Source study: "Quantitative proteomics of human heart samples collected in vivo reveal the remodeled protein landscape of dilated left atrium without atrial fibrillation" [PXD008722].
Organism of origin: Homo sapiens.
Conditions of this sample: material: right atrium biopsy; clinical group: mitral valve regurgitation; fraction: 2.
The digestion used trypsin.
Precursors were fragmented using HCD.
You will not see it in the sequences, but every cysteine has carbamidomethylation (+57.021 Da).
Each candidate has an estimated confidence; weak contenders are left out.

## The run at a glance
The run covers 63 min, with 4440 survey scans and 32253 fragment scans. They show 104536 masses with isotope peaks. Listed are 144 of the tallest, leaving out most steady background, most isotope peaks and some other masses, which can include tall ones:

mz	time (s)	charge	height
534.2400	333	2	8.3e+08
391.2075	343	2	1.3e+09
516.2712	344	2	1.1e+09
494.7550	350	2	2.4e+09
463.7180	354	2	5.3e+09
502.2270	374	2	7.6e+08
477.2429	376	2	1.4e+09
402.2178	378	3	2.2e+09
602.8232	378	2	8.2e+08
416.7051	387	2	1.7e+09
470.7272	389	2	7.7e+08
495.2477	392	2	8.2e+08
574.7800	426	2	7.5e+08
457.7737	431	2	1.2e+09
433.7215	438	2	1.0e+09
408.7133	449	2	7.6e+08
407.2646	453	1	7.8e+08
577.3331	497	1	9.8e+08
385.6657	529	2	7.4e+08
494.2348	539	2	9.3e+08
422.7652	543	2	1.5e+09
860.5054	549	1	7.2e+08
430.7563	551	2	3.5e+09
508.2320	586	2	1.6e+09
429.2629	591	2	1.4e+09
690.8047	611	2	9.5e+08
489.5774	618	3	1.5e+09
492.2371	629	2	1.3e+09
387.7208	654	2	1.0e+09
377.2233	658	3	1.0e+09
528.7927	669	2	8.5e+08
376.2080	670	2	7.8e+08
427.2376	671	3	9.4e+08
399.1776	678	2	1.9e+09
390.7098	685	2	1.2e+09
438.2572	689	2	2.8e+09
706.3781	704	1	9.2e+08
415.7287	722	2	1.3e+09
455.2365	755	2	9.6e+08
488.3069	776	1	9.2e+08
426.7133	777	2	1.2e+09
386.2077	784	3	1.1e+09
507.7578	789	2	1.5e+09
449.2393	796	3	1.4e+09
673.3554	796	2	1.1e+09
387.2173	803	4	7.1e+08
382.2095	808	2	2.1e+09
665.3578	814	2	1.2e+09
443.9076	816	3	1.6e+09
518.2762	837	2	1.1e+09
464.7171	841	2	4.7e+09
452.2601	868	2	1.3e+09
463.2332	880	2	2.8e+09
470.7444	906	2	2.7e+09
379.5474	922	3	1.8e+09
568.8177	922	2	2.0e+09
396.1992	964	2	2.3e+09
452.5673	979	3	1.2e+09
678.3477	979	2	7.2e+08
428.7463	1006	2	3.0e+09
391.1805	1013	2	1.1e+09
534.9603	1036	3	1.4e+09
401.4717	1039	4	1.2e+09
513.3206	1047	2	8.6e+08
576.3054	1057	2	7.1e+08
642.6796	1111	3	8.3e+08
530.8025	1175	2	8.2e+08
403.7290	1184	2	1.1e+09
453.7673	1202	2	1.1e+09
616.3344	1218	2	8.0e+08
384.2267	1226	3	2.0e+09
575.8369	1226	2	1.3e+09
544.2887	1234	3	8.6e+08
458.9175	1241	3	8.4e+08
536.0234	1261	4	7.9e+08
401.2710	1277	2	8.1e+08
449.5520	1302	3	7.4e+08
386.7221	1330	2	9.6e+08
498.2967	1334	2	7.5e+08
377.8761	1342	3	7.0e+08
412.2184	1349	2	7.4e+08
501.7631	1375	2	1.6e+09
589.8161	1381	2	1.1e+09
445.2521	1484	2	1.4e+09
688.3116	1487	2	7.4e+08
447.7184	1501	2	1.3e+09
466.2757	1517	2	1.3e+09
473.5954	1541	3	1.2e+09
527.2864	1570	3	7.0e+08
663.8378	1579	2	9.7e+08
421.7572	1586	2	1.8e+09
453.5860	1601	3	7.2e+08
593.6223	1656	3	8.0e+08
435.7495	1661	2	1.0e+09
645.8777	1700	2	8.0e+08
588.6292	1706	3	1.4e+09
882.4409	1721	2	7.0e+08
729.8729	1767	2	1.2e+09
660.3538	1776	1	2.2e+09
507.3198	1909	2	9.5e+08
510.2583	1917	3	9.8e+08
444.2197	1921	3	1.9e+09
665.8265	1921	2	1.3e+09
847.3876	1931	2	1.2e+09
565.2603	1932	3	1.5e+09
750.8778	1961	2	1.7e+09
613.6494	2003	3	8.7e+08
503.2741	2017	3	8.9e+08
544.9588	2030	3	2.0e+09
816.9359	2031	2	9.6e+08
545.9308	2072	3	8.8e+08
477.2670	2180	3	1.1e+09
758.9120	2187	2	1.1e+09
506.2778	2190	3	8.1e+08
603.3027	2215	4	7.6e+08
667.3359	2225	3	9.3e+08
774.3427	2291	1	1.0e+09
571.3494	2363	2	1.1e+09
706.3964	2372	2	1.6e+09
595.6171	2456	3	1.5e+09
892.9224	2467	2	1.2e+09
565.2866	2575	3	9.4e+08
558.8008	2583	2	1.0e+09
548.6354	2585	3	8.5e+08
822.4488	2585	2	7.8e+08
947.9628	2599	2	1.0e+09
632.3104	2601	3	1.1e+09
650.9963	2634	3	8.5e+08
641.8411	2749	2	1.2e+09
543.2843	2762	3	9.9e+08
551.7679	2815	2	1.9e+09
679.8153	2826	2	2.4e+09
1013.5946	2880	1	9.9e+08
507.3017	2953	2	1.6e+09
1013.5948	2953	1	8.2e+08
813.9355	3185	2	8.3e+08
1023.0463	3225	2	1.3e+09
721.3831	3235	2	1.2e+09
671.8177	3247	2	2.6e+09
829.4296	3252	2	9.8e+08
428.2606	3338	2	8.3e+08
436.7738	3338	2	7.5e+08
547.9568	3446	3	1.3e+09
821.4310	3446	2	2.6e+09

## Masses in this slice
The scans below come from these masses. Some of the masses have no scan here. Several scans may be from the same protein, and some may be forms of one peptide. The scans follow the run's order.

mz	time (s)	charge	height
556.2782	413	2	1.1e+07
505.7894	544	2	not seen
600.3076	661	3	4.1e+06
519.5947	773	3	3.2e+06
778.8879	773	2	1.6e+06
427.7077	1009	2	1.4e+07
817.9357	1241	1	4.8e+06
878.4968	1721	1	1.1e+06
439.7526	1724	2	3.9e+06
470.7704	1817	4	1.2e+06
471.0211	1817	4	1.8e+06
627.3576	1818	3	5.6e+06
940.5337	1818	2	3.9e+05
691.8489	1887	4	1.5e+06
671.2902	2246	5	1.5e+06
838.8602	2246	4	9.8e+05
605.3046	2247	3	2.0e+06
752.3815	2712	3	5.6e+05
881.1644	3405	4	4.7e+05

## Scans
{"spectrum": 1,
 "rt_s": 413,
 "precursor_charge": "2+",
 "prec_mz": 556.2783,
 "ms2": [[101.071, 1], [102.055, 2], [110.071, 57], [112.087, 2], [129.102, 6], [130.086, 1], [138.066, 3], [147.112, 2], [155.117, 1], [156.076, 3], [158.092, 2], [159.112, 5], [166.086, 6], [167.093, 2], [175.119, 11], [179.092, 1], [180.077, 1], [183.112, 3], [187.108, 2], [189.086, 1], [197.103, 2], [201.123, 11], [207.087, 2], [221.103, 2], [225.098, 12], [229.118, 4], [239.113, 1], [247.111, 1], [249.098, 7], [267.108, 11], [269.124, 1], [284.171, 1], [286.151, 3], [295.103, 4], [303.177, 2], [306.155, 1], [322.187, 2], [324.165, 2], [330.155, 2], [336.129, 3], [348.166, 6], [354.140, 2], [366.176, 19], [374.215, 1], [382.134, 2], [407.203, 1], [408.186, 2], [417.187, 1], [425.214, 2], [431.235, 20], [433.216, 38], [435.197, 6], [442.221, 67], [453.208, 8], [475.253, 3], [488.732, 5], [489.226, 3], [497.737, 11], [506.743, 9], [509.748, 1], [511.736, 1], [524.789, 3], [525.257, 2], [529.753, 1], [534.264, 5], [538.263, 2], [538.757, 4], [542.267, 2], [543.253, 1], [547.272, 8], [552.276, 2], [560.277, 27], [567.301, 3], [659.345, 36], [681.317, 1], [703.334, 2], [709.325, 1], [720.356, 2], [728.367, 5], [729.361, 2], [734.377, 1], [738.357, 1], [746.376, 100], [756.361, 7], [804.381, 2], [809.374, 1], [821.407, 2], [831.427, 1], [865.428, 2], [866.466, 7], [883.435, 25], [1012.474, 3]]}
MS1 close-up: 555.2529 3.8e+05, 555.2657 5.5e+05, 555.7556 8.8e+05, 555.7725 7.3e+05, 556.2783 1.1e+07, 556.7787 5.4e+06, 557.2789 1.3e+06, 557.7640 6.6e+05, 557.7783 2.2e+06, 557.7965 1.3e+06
Putative peptide: VEHSVEGAQR, probability 99%
From: Junctophilin-2 (JPH2, Q9BR39)
Annotated peaks: Imm-Q 101.071, Imm-E 102.055, Imm-H 110.071, Imm-R-NH3 112.087, y1-NH3 158.092, int(SV-CO) 159.112, y1 175.119, int(SV) 187.108, int(HS-CO) 197.103, a2 201.123, int(HS-H2O) 207.087, int(HS) 225.098, b2 229.118, int(EH-CO) 239.113, int(EH-H2O) 249.098, int(EH) 267.108, y2-NH3 286.151, y2 303.177, int(HSV-H2O) 306.155, int(HSV) 324.165, int(EHS-H2O) 336.129, b3-H2O 348.166, int(EHS) 354.140, b3 366.176, y3 374.215, a4 425.214, y4 431.235, y8-H2O++ 433.216, b4-H2O 435.197, y8++ 442.221, b4 453.208, y9-H2O++ 497.737, y9++ 506.743, b5-H2O 534.264, y5-H2O 542.267, y5-NH3 543.253, p-H2O++ 547.272, b5 552.276, y5 560.277, y6 659.345, b6 681.317, y7-H2O 728.367, y7 746.376, b8 809.374, y8-H2O 865.428, y8 883.435, y9 1012.474

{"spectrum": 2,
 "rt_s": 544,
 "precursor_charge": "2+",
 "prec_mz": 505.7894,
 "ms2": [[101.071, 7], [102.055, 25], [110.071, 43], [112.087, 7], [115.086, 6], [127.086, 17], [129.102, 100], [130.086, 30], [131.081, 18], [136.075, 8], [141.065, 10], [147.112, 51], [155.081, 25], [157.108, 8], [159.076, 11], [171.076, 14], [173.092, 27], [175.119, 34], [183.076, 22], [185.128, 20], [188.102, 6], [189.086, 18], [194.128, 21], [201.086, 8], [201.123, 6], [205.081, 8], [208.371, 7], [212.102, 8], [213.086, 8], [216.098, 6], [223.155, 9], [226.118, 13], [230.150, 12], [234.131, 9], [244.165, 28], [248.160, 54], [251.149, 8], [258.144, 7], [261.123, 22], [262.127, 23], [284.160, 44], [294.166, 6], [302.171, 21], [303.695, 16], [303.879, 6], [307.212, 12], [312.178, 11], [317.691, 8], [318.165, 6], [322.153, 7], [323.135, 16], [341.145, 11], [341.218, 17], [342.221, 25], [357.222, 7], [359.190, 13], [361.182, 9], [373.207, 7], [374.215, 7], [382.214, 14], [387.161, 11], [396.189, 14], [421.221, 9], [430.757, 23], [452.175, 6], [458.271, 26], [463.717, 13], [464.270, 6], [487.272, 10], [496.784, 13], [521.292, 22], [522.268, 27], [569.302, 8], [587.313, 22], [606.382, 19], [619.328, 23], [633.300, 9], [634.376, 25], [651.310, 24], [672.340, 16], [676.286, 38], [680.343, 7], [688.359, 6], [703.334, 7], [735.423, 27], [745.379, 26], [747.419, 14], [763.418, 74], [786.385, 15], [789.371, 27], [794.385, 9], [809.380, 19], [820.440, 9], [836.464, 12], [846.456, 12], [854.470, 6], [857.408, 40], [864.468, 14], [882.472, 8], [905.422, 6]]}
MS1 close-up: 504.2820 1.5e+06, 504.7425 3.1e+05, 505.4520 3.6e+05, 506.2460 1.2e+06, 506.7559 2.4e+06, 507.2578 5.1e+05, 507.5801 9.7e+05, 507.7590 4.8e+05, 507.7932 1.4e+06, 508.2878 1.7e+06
Putative peptide: RHGLGIETK, probability 99%
From: Junctophilin-2 (JPH2, Q9BR39)
Annotated peaks: Imm-E 102.055, Imm-H 110.071, Imm-R-NH3 112.087, y1-H2O 129.102, y1-NH3 130.086, y1 147.112, y2-H2O 230.150, y2 248.160, b2 294.166, b6++ 317.691, int(GLGI) 341.218, y3-H2O 359.190, b7-H2O++ 373.207, b7++ 382.214, b4 464.270, p-H2O++ 496.784, b5 521.292, a6 606.382, b6 634.376, a7 735.423, b7 763.418, y8-H2O 836.464, b8-H2O 846.456, y8 854.470, b8 864.468

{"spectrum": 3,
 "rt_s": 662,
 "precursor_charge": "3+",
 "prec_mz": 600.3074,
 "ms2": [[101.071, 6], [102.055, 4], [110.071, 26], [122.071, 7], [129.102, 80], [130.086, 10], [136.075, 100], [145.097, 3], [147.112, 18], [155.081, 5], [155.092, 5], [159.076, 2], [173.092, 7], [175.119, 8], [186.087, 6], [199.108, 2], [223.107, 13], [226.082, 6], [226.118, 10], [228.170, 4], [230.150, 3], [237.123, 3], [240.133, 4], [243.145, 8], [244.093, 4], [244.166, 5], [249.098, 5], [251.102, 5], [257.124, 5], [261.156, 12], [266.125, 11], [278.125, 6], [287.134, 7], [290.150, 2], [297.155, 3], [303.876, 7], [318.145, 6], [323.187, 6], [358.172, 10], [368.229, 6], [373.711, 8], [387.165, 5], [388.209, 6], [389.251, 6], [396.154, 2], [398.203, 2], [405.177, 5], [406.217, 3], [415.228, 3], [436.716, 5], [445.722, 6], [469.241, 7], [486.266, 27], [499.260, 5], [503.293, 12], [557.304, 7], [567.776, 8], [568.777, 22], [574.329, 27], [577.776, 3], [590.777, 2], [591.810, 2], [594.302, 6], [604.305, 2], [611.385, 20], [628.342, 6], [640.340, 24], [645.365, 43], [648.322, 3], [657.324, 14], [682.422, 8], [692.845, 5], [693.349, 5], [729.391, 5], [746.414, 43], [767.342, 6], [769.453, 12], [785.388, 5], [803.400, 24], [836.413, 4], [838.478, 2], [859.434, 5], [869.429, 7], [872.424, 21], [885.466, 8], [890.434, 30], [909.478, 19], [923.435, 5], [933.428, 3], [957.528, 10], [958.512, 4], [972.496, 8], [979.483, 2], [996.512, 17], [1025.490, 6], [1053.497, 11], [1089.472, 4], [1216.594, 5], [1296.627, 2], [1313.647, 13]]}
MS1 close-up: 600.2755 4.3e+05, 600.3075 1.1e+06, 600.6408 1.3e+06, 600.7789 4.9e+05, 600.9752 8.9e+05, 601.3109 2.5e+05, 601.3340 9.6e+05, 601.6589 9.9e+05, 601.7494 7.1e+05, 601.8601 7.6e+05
Putative peptide: KTGQAPGYSYTAANKNK, probability 99%
From: Cytochrome c (CYCS, P99999)
Annotated peaks: Imm-Q 101.071, y1-H2O 129.102, y1-NH3 130.086, Imm-Y 136.075, int(TA-CO) 145.097, y1 147.112, int(PG) 155.081, int(TG) 159.076, int(TA) 173.092, int(GQ) 186.087, int(YS-CO) 223.107, int(APG) 226.118, b2 230.150, y2-H2O 243.145, int(YS) 251.102, int(GQA) 257.124, y2 261.156, int(TGQ) 287.134, int(QAP) 297.155, int(PGY) 318.145, y6++ 323.187, int(TGQA) 358.172, y7++ 373.711, y3 389.251, b4-NH3 398.203, int(PGYS) 405.177, b4 415.228, b9-H2O++ 436.716, b9++ 445.722, b5-NH3 469.241, b5 486.266, y4 503.293, y5-NH3 557.304, b11-H2O++ 568.777, y5 574.329, b11++ 577.776, p-H2O+++ 594.302, y6-NH3 628.342, b7 640.340, y6 645.365, y12-H2O++ 648.322, y12++ 657.324, y13++ 692.845, y13++ isotope 693.349, y7-NH3 729.391, y7 746.414, y15++ 785.388, b8 803.400, b9-H2O 872.424, b9 890.434, y8 909.478, y9-NH3 979.483, y9 996.512, b10 1053.497, y11 1216.594, b13 1296.627, y12 1313.647

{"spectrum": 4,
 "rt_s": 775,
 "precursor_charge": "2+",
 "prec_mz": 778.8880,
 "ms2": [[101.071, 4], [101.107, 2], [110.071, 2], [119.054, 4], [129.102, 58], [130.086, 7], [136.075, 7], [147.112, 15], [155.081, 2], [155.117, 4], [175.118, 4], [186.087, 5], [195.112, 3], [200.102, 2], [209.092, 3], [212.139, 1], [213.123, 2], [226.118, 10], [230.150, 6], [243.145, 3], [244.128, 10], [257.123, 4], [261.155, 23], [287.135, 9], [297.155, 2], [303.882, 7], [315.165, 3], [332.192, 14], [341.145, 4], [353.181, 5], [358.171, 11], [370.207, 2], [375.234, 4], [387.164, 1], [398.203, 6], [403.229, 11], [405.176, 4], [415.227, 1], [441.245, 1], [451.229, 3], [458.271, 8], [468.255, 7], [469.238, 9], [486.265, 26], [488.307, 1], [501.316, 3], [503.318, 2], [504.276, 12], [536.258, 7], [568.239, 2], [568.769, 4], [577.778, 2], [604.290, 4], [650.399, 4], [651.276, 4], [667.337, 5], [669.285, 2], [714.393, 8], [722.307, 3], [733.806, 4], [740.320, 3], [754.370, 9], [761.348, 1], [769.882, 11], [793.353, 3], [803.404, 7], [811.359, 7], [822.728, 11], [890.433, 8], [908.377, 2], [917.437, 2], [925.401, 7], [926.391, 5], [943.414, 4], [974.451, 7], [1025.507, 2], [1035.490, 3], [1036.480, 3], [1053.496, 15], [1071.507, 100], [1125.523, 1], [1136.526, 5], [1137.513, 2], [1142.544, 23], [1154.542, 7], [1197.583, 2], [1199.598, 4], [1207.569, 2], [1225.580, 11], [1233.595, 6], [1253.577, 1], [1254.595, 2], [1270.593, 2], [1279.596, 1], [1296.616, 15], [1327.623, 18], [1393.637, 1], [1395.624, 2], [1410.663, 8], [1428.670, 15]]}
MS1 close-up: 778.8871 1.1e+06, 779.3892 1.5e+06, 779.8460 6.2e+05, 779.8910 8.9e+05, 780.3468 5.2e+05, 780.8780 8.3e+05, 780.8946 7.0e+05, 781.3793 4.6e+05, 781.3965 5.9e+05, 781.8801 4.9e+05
Relative to scan 3, the neutral mass is about 242.14 Da lighter. Shared peaks include scan 3's b5, b8, b9, b10, b11++, b13, y1 and y2. Moved by the same mass: that scan's y5 to 332.192 (y3 here), y6 to 403.229 (y4 here), y7 to 504.276 (y5 here), y8 to 667.337 (y6 here), y9 to 754.370 (y7 here).
Putative peptide: KTGQAPGYSYTAANK, probability 99%
From: Cytochrome c (CYCS, P99999)
Annotated peaks: Imm-Q 101.071, a1 101.107, y1-H2O 129.102, y1-NH3 130.086, Imm-Y 136.075, y1 147.112, int(PG) 155.081, int(GQ) 186.087, int(QA) 200.102, b2-H2O 212.139, b2-NH3 213.123, int(APG) 226.118, b2 230.150, y2-H2O 243.145, y2-NH3 244.128, int(GQA) 257.123, y2 261.155, int(TGQ) 287.135, int(QAP) 297.155, y3-NH3 315.165, y3 332.192, int(TGQA) 358.171, b4-NH3 398.203, y4 403.229, int(PGYS) 405.176, b4 415.227, a5 458.271, b5-H2O 468.255, b5-NH3 469.238, b5 486.265, y5 504.276, y10++ 536.258, int(PGYSY) 568.239, b11-H2O++ 568.769, b11++ 577.778, b12-H2O++ 604.290, y6 667.337, int(PGYSYT) 669.285, y7 754.370, p-H2O++ 769.882, b8 803.404, b9 890.433, y8 917.437, y9 974.451, a10 1025.507, b10-H2O 1035.490, b10 1053.496, y10 1071.507, y11-NH3 1125.523, b11-H2O 1136.526, b11-NH3 1137.513, y11 1142.544, b11 1154.542, a12 1197.583, b12-H2O 1207.569, b12 1225.580, y12-NH3 1253.577, y12 1270.593, b13-NH3 1279.596, b13 1296.616, y13 1327.623, b14-NH3 1393.637, b14 1410.663, y14 1428.670

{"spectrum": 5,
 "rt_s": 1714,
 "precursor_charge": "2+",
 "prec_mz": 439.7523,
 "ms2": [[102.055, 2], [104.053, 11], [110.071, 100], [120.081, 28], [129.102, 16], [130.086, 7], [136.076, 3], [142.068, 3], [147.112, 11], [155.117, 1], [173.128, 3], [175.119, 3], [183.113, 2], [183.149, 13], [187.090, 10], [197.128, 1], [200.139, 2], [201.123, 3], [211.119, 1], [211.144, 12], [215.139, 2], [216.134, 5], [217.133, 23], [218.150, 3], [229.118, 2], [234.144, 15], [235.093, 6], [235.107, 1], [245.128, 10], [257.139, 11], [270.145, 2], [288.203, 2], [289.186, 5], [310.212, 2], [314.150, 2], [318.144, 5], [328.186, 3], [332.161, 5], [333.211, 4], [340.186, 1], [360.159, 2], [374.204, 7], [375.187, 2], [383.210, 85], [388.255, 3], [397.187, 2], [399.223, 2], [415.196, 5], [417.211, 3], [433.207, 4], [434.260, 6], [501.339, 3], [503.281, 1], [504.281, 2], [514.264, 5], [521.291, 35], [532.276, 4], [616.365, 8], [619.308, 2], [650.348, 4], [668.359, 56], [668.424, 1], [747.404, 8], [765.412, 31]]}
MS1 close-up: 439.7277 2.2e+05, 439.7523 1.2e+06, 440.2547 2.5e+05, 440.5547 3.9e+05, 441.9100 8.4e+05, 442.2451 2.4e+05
Putative peptide: LPFSTVSK, probability 99%
From: D-2-hydroxyglutarate dehydrogenase, mitochondrial (D2HGDH, Q8N465)
Annotated peaks: Imm-F 120.081, y1-H2O 129.102, y1-NH3 130.086, y1 147.112, int(TV-CO) 173.128, int(TV-H2O) 183.113, a2 183.149, int(TV) 201.123, b2 211.144, y2-H2O 216.134, int(PF-CO) 217.133, y2 234.144, int(FS) 235.107, int(PF) 245.128, int(PFS-H2O) 314.150, int(PFS) 332.161, y3 333.211, y7-H2O++ 374.204, int(STVS) 375.187, y7++ 383.210, int(PFST) 433.207, y4 434.260, y5-H2O 503.281, y5 521.291, int(PFSTV) 532.276, int(PFSTVS) 619.308, y6-H2O 650.348, y6 668.359, y7-H2O 747.404, y7 765.412

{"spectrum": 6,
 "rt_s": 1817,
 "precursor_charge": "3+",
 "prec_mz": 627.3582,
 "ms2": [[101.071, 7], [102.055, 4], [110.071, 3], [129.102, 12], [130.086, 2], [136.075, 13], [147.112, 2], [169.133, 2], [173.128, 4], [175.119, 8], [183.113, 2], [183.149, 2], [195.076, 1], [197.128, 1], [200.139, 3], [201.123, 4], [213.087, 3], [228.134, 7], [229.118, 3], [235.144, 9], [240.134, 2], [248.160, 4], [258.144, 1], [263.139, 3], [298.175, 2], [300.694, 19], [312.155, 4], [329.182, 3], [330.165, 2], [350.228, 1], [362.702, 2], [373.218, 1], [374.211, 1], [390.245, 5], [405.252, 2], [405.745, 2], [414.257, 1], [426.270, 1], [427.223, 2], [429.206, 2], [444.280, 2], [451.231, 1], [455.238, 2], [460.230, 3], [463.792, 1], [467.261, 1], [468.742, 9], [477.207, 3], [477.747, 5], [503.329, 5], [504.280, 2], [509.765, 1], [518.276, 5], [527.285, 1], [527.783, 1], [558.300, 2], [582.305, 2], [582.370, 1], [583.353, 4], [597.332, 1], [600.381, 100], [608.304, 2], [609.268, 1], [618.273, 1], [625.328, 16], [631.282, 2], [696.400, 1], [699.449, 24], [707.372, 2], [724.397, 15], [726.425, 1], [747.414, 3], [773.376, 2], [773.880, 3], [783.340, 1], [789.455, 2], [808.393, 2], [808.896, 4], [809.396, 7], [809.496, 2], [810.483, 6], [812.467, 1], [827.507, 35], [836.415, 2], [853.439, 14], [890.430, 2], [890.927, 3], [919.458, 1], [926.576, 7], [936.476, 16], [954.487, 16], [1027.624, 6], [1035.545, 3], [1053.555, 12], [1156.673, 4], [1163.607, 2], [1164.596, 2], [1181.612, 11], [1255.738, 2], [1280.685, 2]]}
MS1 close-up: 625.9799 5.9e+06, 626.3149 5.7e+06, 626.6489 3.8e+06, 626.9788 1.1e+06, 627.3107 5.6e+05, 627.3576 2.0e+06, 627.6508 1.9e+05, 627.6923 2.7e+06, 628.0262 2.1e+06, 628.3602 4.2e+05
Putative peptide: KENGPVVETVQVPLSKR, probability 99%
From: Polyribonucleotide nucleotidyltransferase 1, mitochondrial (PNPT1, Q8TCS8)
Annotated peaks: Imm-Q 101.071, Imm-E 102.055, int(PV-CO) 169.133, int(TV-CO) 173.128, y1 175.119, int(TV-H2O) 183.113, int(PV) 197.128, int(VQ-CO) 200.139, int(TV) 201.123, int(VQ) 228.134, int(VE) 229.118, b2-H2O 240.134, b2 258.144, int(PLS) 298.175, y5++ 300.694, int(VET-H2O) 312.155, int(TVQ) 329.182, int(VET) 330.165, y6++ 350.228, b7++ 362.702, y3-NH3 373.218, y3 390.245, y7-H2O++ 405.252, y7-NH3++ 405.745, y7++ 414.257, int(PLSK) 426.270, b8++ 427.223, b4 429.206, y8++ 463.792, b9-H2O++ 468.742, b9++ 477.747, y4 503.329, b10-H2O++ 518.276, b10++ 527.285, b10++ isotope 527.783, b11-H2O++ 582.305, y5-H2O 582.370, y5-NH3 583.353, a6 597.332, y5 600.381, b6-NH3 608.304, b6 625.328, a7 696.400, y6 699.449, b7-NH3 707.372, b7 724.397, y13++ 726.425, y7-H2O 809.496, y7-NH3 810.483, y7 827.507, b8-NH3 836.415, b8 853.439, y8 926.576, b9-H2O 936.476, b9 954.487, y9 1027.624, b10-H2O 1035.545, b10 1053.555, y10 1156.673, b11-H2O 1163.607, b11-NH3 1164.596, b11 1181.612, y11 1255.738, b12 1280.685

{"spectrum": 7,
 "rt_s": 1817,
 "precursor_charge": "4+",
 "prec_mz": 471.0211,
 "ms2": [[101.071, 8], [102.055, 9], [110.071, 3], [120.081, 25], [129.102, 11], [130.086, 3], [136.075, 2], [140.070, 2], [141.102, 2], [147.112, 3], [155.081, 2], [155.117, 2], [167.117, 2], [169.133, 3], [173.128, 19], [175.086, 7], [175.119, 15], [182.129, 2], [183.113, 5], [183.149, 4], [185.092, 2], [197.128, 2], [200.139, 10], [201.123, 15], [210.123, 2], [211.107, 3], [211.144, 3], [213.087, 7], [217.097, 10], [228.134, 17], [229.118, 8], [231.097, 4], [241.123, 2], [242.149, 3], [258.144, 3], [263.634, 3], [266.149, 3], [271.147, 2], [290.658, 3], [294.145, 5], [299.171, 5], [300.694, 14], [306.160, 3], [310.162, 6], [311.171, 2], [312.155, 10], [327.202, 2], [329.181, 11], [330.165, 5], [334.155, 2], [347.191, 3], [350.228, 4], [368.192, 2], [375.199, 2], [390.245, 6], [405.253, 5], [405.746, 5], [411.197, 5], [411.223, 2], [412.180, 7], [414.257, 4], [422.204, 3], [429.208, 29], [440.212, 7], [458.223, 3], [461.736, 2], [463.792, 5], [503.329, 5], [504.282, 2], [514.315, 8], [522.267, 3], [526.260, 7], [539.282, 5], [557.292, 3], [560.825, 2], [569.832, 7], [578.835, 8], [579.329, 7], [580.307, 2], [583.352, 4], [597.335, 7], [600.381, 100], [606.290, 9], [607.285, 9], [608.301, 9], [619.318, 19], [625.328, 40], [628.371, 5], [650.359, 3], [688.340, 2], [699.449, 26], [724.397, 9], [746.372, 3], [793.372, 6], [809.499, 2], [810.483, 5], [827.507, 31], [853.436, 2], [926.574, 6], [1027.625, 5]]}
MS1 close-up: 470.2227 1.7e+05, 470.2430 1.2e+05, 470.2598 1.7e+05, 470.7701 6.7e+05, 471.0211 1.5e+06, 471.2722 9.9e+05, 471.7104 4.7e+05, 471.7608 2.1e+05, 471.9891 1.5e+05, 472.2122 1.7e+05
Putative peptide: KENGPVVETVQVPLSKR via the M+1 peak, probability 99%
From: Polyribonucleotide nucleotidyltransferase 1, mitochondrial (PNPT1, Q8TCS8)
Annotated peaks: Imm-Q 101.071, Imm-E 102.055, int(GP) 155.081, int(PV-CO) 169.133, int(TV-CO) 173.128, y1 175.119, int(TV-H2O) 183.113, int(PL-CO) 183.149, int(PV) 197.128, int(VQ-CO) 200.139, int(TV) 201.123, int(VE-H2O) 211.107, int(PL) 211.144, int(ET-H2O) 213.087, int(VQ) 228.134, int(VE) 229.118, int(ET) 231.097, b2 258.144, b5++ 263.634, y5++ 300.694, int(TVQ-H2O) 311.171, int(VET-H2O) 312.155, int(VQV) 327.202, int(TVQ) 329.181, int(VET) 330.165, y6++ 350.228, int(NGPV) 368.192, y3 390.245, y7-H2O++ 405.253, y7-NH3++ 405.746, b4-H2O 411.197, b4-NH3 412.180, y7++ 414.257, b4 429.208, int(ETVQ) 458.223, y8++ 463.792, y4 503.329, y9++ 514.315, b5 526.260, y10-H2O++ 569.832, y10++ 578.835, y5-NH3 583.352, a6 597.335, y5 600.381, b6-NH3 608.301, b6 625.328, y11++ 628.371, y6 699.449, b7 724.397, y7-H2O 809.499, y7-NH3 810.483, y7 827.507, b8 853.436, y8 926.574, y9 1027.625

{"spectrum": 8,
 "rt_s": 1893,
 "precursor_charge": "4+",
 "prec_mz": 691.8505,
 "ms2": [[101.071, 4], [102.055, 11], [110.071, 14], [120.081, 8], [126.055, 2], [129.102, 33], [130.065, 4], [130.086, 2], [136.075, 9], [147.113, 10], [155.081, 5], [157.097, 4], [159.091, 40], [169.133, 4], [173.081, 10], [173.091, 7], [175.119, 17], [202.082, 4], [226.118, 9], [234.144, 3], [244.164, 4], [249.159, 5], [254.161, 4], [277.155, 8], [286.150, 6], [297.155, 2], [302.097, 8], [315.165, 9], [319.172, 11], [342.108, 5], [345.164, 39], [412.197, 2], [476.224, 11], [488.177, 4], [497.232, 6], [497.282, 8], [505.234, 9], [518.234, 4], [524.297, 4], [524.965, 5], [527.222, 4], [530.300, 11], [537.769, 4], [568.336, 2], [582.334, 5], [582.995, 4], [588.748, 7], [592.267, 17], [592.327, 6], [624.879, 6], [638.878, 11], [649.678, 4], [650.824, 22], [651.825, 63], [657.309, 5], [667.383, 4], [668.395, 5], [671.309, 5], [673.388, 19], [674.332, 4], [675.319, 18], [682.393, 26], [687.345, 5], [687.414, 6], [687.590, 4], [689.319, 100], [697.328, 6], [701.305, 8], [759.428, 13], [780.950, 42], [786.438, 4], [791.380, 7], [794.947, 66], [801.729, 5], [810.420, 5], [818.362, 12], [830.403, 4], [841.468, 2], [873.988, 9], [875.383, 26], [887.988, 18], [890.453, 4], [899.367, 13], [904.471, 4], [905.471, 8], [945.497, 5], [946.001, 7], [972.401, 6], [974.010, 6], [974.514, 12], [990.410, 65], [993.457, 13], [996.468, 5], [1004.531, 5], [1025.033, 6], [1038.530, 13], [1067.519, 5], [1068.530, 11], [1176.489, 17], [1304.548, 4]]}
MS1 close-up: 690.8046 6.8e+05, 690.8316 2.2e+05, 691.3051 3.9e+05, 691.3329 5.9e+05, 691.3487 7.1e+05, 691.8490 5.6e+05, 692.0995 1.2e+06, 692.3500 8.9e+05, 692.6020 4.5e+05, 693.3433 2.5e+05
Putative peptide: RPRPGVSKDGLLSPGAWN(deam)GEPSGEGSR, probability 99%
From: Junctophilin-2 (JPH2, Q9BR39)
Annotated peaks: Imm-E 102.055, int(GV-CO) 129.102, int(PG) 155.081, int(GV) 157.097, Imm-W 159.091, y1 175.119, int(PGA) 226.118, b2 254.161, int(N(deam)GE) 302.097, y3 319.172, y7++ 345.164, int(PGAW) 412.197, int(WN(deam)GE) 488.177, b9++ 497.282, y5 505.234, int(PGAWN(deam)) 527.222, b16+++ 530.300, b11++ 582.334, y11++ 588.748, y6 592.267, b17+++ 592.327, b12++ 638.878, b19+++ 649.678, y7-H2O 671.309, b13-H2O++ 673.388, b13++ 682.393, p-H2O++++ 687.345, p-NH3++++ 687.590, y7 689.319, y14++ 701.305, b15++ 759.428, b16-NH3++ 786.438, b16++ 794.947, y8 818.362, y9 875.383, b17++ 887.988, b18++ 945.497, b18++ isotope 946.001, y10-H2O 972.401, b19++ 974.010, b19++ isotope 974.514, y10 990.410, b20++ 1038.530, y11 1176.489, y13 1304.548

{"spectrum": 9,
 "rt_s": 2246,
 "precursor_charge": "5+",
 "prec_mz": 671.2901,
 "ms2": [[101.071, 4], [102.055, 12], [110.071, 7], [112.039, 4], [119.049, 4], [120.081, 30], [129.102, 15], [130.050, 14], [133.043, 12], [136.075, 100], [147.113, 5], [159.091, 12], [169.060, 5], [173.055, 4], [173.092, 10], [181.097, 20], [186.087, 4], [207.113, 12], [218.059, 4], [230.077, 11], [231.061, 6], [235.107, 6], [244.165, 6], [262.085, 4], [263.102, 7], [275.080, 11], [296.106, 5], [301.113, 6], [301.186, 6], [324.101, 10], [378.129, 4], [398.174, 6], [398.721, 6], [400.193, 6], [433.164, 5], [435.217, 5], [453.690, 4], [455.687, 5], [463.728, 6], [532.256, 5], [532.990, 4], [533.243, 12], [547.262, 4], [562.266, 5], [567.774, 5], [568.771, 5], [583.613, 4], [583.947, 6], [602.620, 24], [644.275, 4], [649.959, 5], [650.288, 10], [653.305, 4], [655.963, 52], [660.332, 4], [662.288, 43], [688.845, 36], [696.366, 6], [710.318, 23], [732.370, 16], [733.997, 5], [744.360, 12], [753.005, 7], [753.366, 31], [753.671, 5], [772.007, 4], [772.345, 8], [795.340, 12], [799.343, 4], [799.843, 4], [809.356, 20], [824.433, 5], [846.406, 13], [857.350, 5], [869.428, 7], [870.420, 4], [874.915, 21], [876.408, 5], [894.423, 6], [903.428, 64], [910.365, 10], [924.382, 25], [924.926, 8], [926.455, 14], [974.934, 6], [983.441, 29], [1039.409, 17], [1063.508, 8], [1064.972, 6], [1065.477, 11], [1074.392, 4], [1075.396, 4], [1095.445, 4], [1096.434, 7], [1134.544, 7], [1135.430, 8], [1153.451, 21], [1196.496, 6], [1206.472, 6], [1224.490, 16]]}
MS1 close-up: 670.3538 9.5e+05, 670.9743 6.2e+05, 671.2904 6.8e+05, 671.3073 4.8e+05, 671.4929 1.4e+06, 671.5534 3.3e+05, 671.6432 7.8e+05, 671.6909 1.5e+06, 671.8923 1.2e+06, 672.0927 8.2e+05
Putative peptide: (ac)-SGGRFDFDDGGAYCGGWEGGKAHGHGLCTGPK, probability 99%
From: Junctophilin-2 (JPH2, Q9BR39)
Annotated peaks: a1 102.055, Imm-H 110.071, Imm-F 120.081, y1-H2O 129.102, b1 130.050, Imm-C(cam) 133.043, Imm-Y 136.075, y1 147.113, Imm-W 159.091, b2-H2O 169.060, int(DG) 173.055, int(GGA) 186.087, int(AY-CO) 207.113, int(CG) 218.059, int(DGG) 230.077, int(DD) 231.061, int(AY) 235.107, y2 244.165, int(CT) 262.085, int(FD) 263.102, int(CGG) 275.080, int(YC-CO) 296.106, int(DGGA) 301.113, y3 301.186, int(YC) 324.101, int(DFD) 378.129, b4 400.193, y8++ 435.217, b8-H2O++ 453.690, y9++ 463.728, y10++ 532.256, b5 547.262, y5 562.266, y11++ 567.774, y17+++ 583.613, y17+++ isotope 583.947, y18+++ 602.620, b6-H2O 644.275, y19+++ 655.963, y13++ 660.332, b6 662.288, y14++ 688.845, y20+++ 710.318, y7 732.370, y21+++ 733.997, y15-H2O++ 744.360, y22+++ 753.005, y15++ 753.366, y23+++ 772.007, y23+++ isotope 772.345, b7 809.356, y16++ 846.406, y8 869.428, y17++ 874.915, y18-H2O++ 894.423, y18++ 903.428, b8 924.382, y9 926.455, y19-NH3++ 974.934, y19++ 983.441, b9 1039.409, y10 1063.508, y20++ 1064.972, y20++ isotope 1065.477, b10 1096.434, y11 1134.544, b11 1153.451, a12 1196.496, b12-H2O 1206.472, b12 1224.490

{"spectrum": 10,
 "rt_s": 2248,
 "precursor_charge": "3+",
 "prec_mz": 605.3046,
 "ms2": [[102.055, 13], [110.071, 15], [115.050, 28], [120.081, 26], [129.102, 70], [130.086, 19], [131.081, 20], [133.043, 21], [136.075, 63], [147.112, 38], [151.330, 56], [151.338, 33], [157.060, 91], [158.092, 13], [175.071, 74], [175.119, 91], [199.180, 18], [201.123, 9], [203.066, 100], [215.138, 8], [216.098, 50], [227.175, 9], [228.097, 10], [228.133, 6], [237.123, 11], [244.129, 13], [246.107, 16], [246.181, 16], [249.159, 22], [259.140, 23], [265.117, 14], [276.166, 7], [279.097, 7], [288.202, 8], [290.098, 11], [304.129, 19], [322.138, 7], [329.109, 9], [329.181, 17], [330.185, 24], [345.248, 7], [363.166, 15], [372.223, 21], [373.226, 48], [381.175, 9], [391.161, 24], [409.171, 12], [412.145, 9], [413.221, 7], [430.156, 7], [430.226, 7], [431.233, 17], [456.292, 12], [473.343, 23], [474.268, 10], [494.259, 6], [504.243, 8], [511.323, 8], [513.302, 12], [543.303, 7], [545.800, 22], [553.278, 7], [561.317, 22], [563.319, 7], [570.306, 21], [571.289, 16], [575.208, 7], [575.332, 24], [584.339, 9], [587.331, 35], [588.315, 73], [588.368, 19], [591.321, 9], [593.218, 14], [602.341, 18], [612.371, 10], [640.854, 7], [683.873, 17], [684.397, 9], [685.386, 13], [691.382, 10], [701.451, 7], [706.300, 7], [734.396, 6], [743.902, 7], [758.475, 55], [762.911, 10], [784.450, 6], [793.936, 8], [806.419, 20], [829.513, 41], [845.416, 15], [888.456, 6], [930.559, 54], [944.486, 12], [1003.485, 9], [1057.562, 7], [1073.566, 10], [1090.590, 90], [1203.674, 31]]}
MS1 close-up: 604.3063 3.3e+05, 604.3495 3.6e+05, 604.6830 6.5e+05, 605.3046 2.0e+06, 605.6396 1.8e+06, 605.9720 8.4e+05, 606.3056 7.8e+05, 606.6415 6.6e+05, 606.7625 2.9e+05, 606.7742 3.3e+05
Putative peptide: SDSGTYICTAGIDKVVK, probability 99%
From: Platelet endothelial cell adhesion molecule (PECAM1, P16284)
Annotated peaks: y1-H2O 129.102, y1-NH3 130.086, Imm-C(cam) 133.043, Imm-Y 136.075, y1 147.112, a2 175.071, b2 203.066, int(SGT-H2O) 228.097, int(SGT) 246.107, y2 246.181, b3 290.098, int(GTY-H2O) 304.129, int(GTY) 322.138, b4-H2O 329.109, y3 345.248, int(SGTY) 409.171, b5-H2O 430.156, y4 473.343, y10++ 545.800, y5 588.368, b6-H2O 593.218, y11++ 602.341, y12++ 683.873, y6 701.451, b7-H2O 706.300, y13++ 734.396, y7 758.475, y14++ 762.911, y15++ 806.419, y8 829.513, y9 930.559, y10-NH3 1073.566, y10 1090.590, y11 1203.674

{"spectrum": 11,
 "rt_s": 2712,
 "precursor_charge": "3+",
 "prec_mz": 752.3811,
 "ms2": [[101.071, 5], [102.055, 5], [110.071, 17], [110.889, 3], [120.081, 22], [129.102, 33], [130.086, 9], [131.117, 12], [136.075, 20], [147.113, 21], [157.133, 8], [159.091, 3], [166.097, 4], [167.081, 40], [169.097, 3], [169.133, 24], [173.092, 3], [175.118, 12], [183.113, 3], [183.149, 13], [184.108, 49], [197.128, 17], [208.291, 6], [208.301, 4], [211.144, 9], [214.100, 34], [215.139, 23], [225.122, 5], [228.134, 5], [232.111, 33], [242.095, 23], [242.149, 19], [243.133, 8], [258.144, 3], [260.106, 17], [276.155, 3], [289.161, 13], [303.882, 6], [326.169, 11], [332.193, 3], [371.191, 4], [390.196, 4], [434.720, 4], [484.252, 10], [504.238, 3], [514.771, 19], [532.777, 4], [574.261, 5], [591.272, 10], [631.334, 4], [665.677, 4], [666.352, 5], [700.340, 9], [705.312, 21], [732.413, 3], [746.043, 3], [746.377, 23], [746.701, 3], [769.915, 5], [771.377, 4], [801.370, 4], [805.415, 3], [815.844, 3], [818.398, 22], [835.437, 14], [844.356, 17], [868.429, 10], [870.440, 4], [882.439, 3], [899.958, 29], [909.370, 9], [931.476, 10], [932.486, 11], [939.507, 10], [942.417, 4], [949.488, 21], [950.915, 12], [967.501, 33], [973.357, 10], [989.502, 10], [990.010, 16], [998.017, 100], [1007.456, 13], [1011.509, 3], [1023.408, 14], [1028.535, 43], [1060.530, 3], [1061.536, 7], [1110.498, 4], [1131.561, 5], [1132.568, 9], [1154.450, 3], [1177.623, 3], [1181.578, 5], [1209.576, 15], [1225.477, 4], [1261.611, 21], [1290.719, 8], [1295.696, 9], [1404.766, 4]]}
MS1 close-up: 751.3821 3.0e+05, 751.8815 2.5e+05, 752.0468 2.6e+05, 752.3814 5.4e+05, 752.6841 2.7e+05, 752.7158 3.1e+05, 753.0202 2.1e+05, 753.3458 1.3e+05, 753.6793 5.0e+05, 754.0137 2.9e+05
Putative peptide: QMPVEMSRPAVPLLNSNNEK via the M+1 peak, probability 99%
From: Platelet endothelial cell adhesion molecule (PECAM1, P16284)
Annotated peaks: a1 101.071, Imm-E 102.055, y1-H2O 129.102, y1-NH3 130.086, y1 147.113, int(PA) 169.097, int(PV-CO) 169.133, int(PL-CO) 183.149, int(PV) 197.128, int(PL) 211.144, int(LN) 228.134, a2 232.111, b2-H2O 242.095, y2-H2O 258.144, b2 260.106, y2 276.155, int(PVE) 326.169, y3 390.196, y4 504.238, y9++ 514.771, y5 591.272, y18+++ 665.677, int(PVEMSR) 700.340, y6 705.312, p-H2O+++ 746.043, p-NH3+++ 746.377, y14++ 769.915, y7-NH3 801.370, y7 818.398, y15++ 835.437, y16++ 899.958, y8 931.476, y8 isotope 932.486, b8-NH3 942.417, y17++ 949.488, y18-NH3++ 989.502, y18-NH3++ isotope 990.010, y18++ 998.017, y9-NH3 1011.509, y9 1028.535, b10-NH3 1110.498, b11-NH3 1209.576, y12 1295.696

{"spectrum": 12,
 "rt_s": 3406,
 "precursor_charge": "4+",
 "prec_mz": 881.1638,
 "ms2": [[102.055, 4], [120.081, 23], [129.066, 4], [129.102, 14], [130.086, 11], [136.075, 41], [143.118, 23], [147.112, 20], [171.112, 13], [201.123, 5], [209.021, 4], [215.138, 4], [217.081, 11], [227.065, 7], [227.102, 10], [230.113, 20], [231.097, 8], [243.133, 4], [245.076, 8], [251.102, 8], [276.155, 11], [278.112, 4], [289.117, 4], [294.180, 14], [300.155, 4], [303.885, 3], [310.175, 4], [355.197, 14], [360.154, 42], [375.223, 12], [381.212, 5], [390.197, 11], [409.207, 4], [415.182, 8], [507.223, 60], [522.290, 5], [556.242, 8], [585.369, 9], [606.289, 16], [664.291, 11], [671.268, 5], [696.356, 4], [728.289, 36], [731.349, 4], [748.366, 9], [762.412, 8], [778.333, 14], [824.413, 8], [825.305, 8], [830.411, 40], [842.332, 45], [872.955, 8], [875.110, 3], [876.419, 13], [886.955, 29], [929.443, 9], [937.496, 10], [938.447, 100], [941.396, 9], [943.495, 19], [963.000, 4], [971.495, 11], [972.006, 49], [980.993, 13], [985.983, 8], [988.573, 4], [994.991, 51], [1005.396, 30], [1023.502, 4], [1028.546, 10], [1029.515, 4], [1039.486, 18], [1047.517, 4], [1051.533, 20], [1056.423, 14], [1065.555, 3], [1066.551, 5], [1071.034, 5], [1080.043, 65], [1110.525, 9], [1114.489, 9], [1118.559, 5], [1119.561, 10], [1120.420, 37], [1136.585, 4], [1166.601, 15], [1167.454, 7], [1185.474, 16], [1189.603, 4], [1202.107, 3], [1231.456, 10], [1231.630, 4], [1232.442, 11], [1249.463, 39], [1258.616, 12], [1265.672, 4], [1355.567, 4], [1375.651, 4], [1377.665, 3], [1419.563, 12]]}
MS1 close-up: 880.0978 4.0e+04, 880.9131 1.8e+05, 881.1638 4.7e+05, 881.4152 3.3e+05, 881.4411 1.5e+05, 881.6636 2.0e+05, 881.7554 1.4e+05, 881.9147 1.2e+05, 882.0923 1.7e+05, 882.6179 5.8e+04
Putative peptide: TDPEKGEIEDYRLLTDILGIEDYNGDM(ox)DFK via the M+1 peak, probability 99%
From: Polyribonucleotide nucleotidyltransferase 1, mitochondrial (PNPT1, Q8TCS8)
Annotated peaks: Imm-E 102.055, Imm-F 120.081, y1-H2O 129.102, y1-NH3 130.086, Imm-Y 136.075, int(LG-CO) 143.118, y1 147.112, int(LG) 171.112, int(LT) 215.138, b2 217.081, int(ED-H2O) 227.065, int(PE) 227.102, int(EI) 243.133, int(ED) 245.076, int(YN) 278.112, y2 294.180, int(GEI) 300.155, int(PEK) 355.197, y3 409.207, int(GIED) 415.182, y4 556.242, y6-CH4SO 664.291, y5 671.268, y6 728.289, y7-CH4SO 778.333, y7-NH3 825.305, b14++ 830.411, y7 842.332, b16-H2O++ 929.443, b16++ 938.447, y8-CH4SO 941.396, b17-H2O++ 985.983, b17++ 994.991, y8 1005.396, b18++ 1051.533, y9-CH4SO 1056.423, b19-H2O++ 1071.034, b19++ 1080.043, b10 1114.489, y9 1120.420, b20++ 1136.585, y10-H2O 1231.456, y10-NH3 1232.442, y10 1249.463, b22++ 1258.616, y12-CH4SO 1355.567, y12 1419.563

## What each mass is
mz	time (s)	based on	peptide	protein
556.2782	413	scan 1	VEHSVEGAQR	JPH2
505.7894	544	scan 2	RHGLGIETK	JPH2
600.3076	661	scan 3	KTGQAPGYSYTAANKNK	CYCS
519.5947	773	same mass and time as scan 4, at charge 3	KTGQAPGYSYTAANK	CYCS
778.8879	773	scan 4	KTGQAPGYSYTAANK	CYCS
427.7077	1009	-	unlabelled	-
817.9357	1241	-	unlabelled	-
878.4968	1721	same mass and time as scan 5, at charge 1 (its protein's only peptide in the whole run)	LPFSTVSK	D2HGDH (rests on one peptide)
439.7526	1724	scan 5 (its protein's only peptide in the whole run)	LPFSTVSK	D2HGDH (rests on one peptide)
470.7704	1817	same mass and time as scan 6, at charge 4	KENGPVVETVQVPLSKR	PNPT1
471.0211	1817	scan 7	KENGPVVETVQVPLSKR via the M+1 peak	PNPT1
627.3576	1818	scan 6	KENGPVVETVQVPLSKR	PNPT1
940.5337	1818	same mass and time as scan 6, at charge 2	KENGPVVETVQVPLSKR	PNPT1
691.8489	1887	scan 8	RPRPGVSKDGLLSPGAWN(deam)GEPSGEGSR	JPH2
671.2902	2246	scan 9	(ac)-SGGRFDFDDGGAYCGGWEGGKAHGHGLCTGPK	JPH2
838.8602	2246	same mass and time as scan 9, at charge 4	(ac)-SGGRFDFDDGGAYCGGWEGGKAHGHGLCTGPK	JPH2
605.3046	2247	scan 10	SDSGTYICTAGIDKVVK	PECAM1
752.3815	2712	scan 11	QMPVEMSRPAVPLLNSNNEK via the M+1 peak	PECAM1
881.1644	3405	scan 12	TDPEKGEIEDYRLLTDILGIEDYNGDM(ox)DFK via the M+1 peak	PNPT1

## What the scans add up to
- Scans 1, 2, 8 and 9: 4 peptides of Junctophilin-2 (JPH2, Q9BR39). These scans cover residues 2-33, 69-77, 366-375 and 496-522 of its 696 residues.
- Scans 3 and 4: 2 peptides of Cytochrome c (CYCS, P99999). These scans cover residues 40-56 of its 105 residues.
- Scans 6, 7 and 12: 2 peptides of Polyribonucleotide nucleotidyltransferase 1, mitochondrial (PNPT1, Q8TCS8). These scans cover residues 517-546 and 601-617 of its 783 residues.
- Scans 10 and 11: 2 peptides of Platelet endothelial cell adhesion molecule (PECAM1, P16284). These scans cover residues 379-395 and 632-651 of its 738 residues.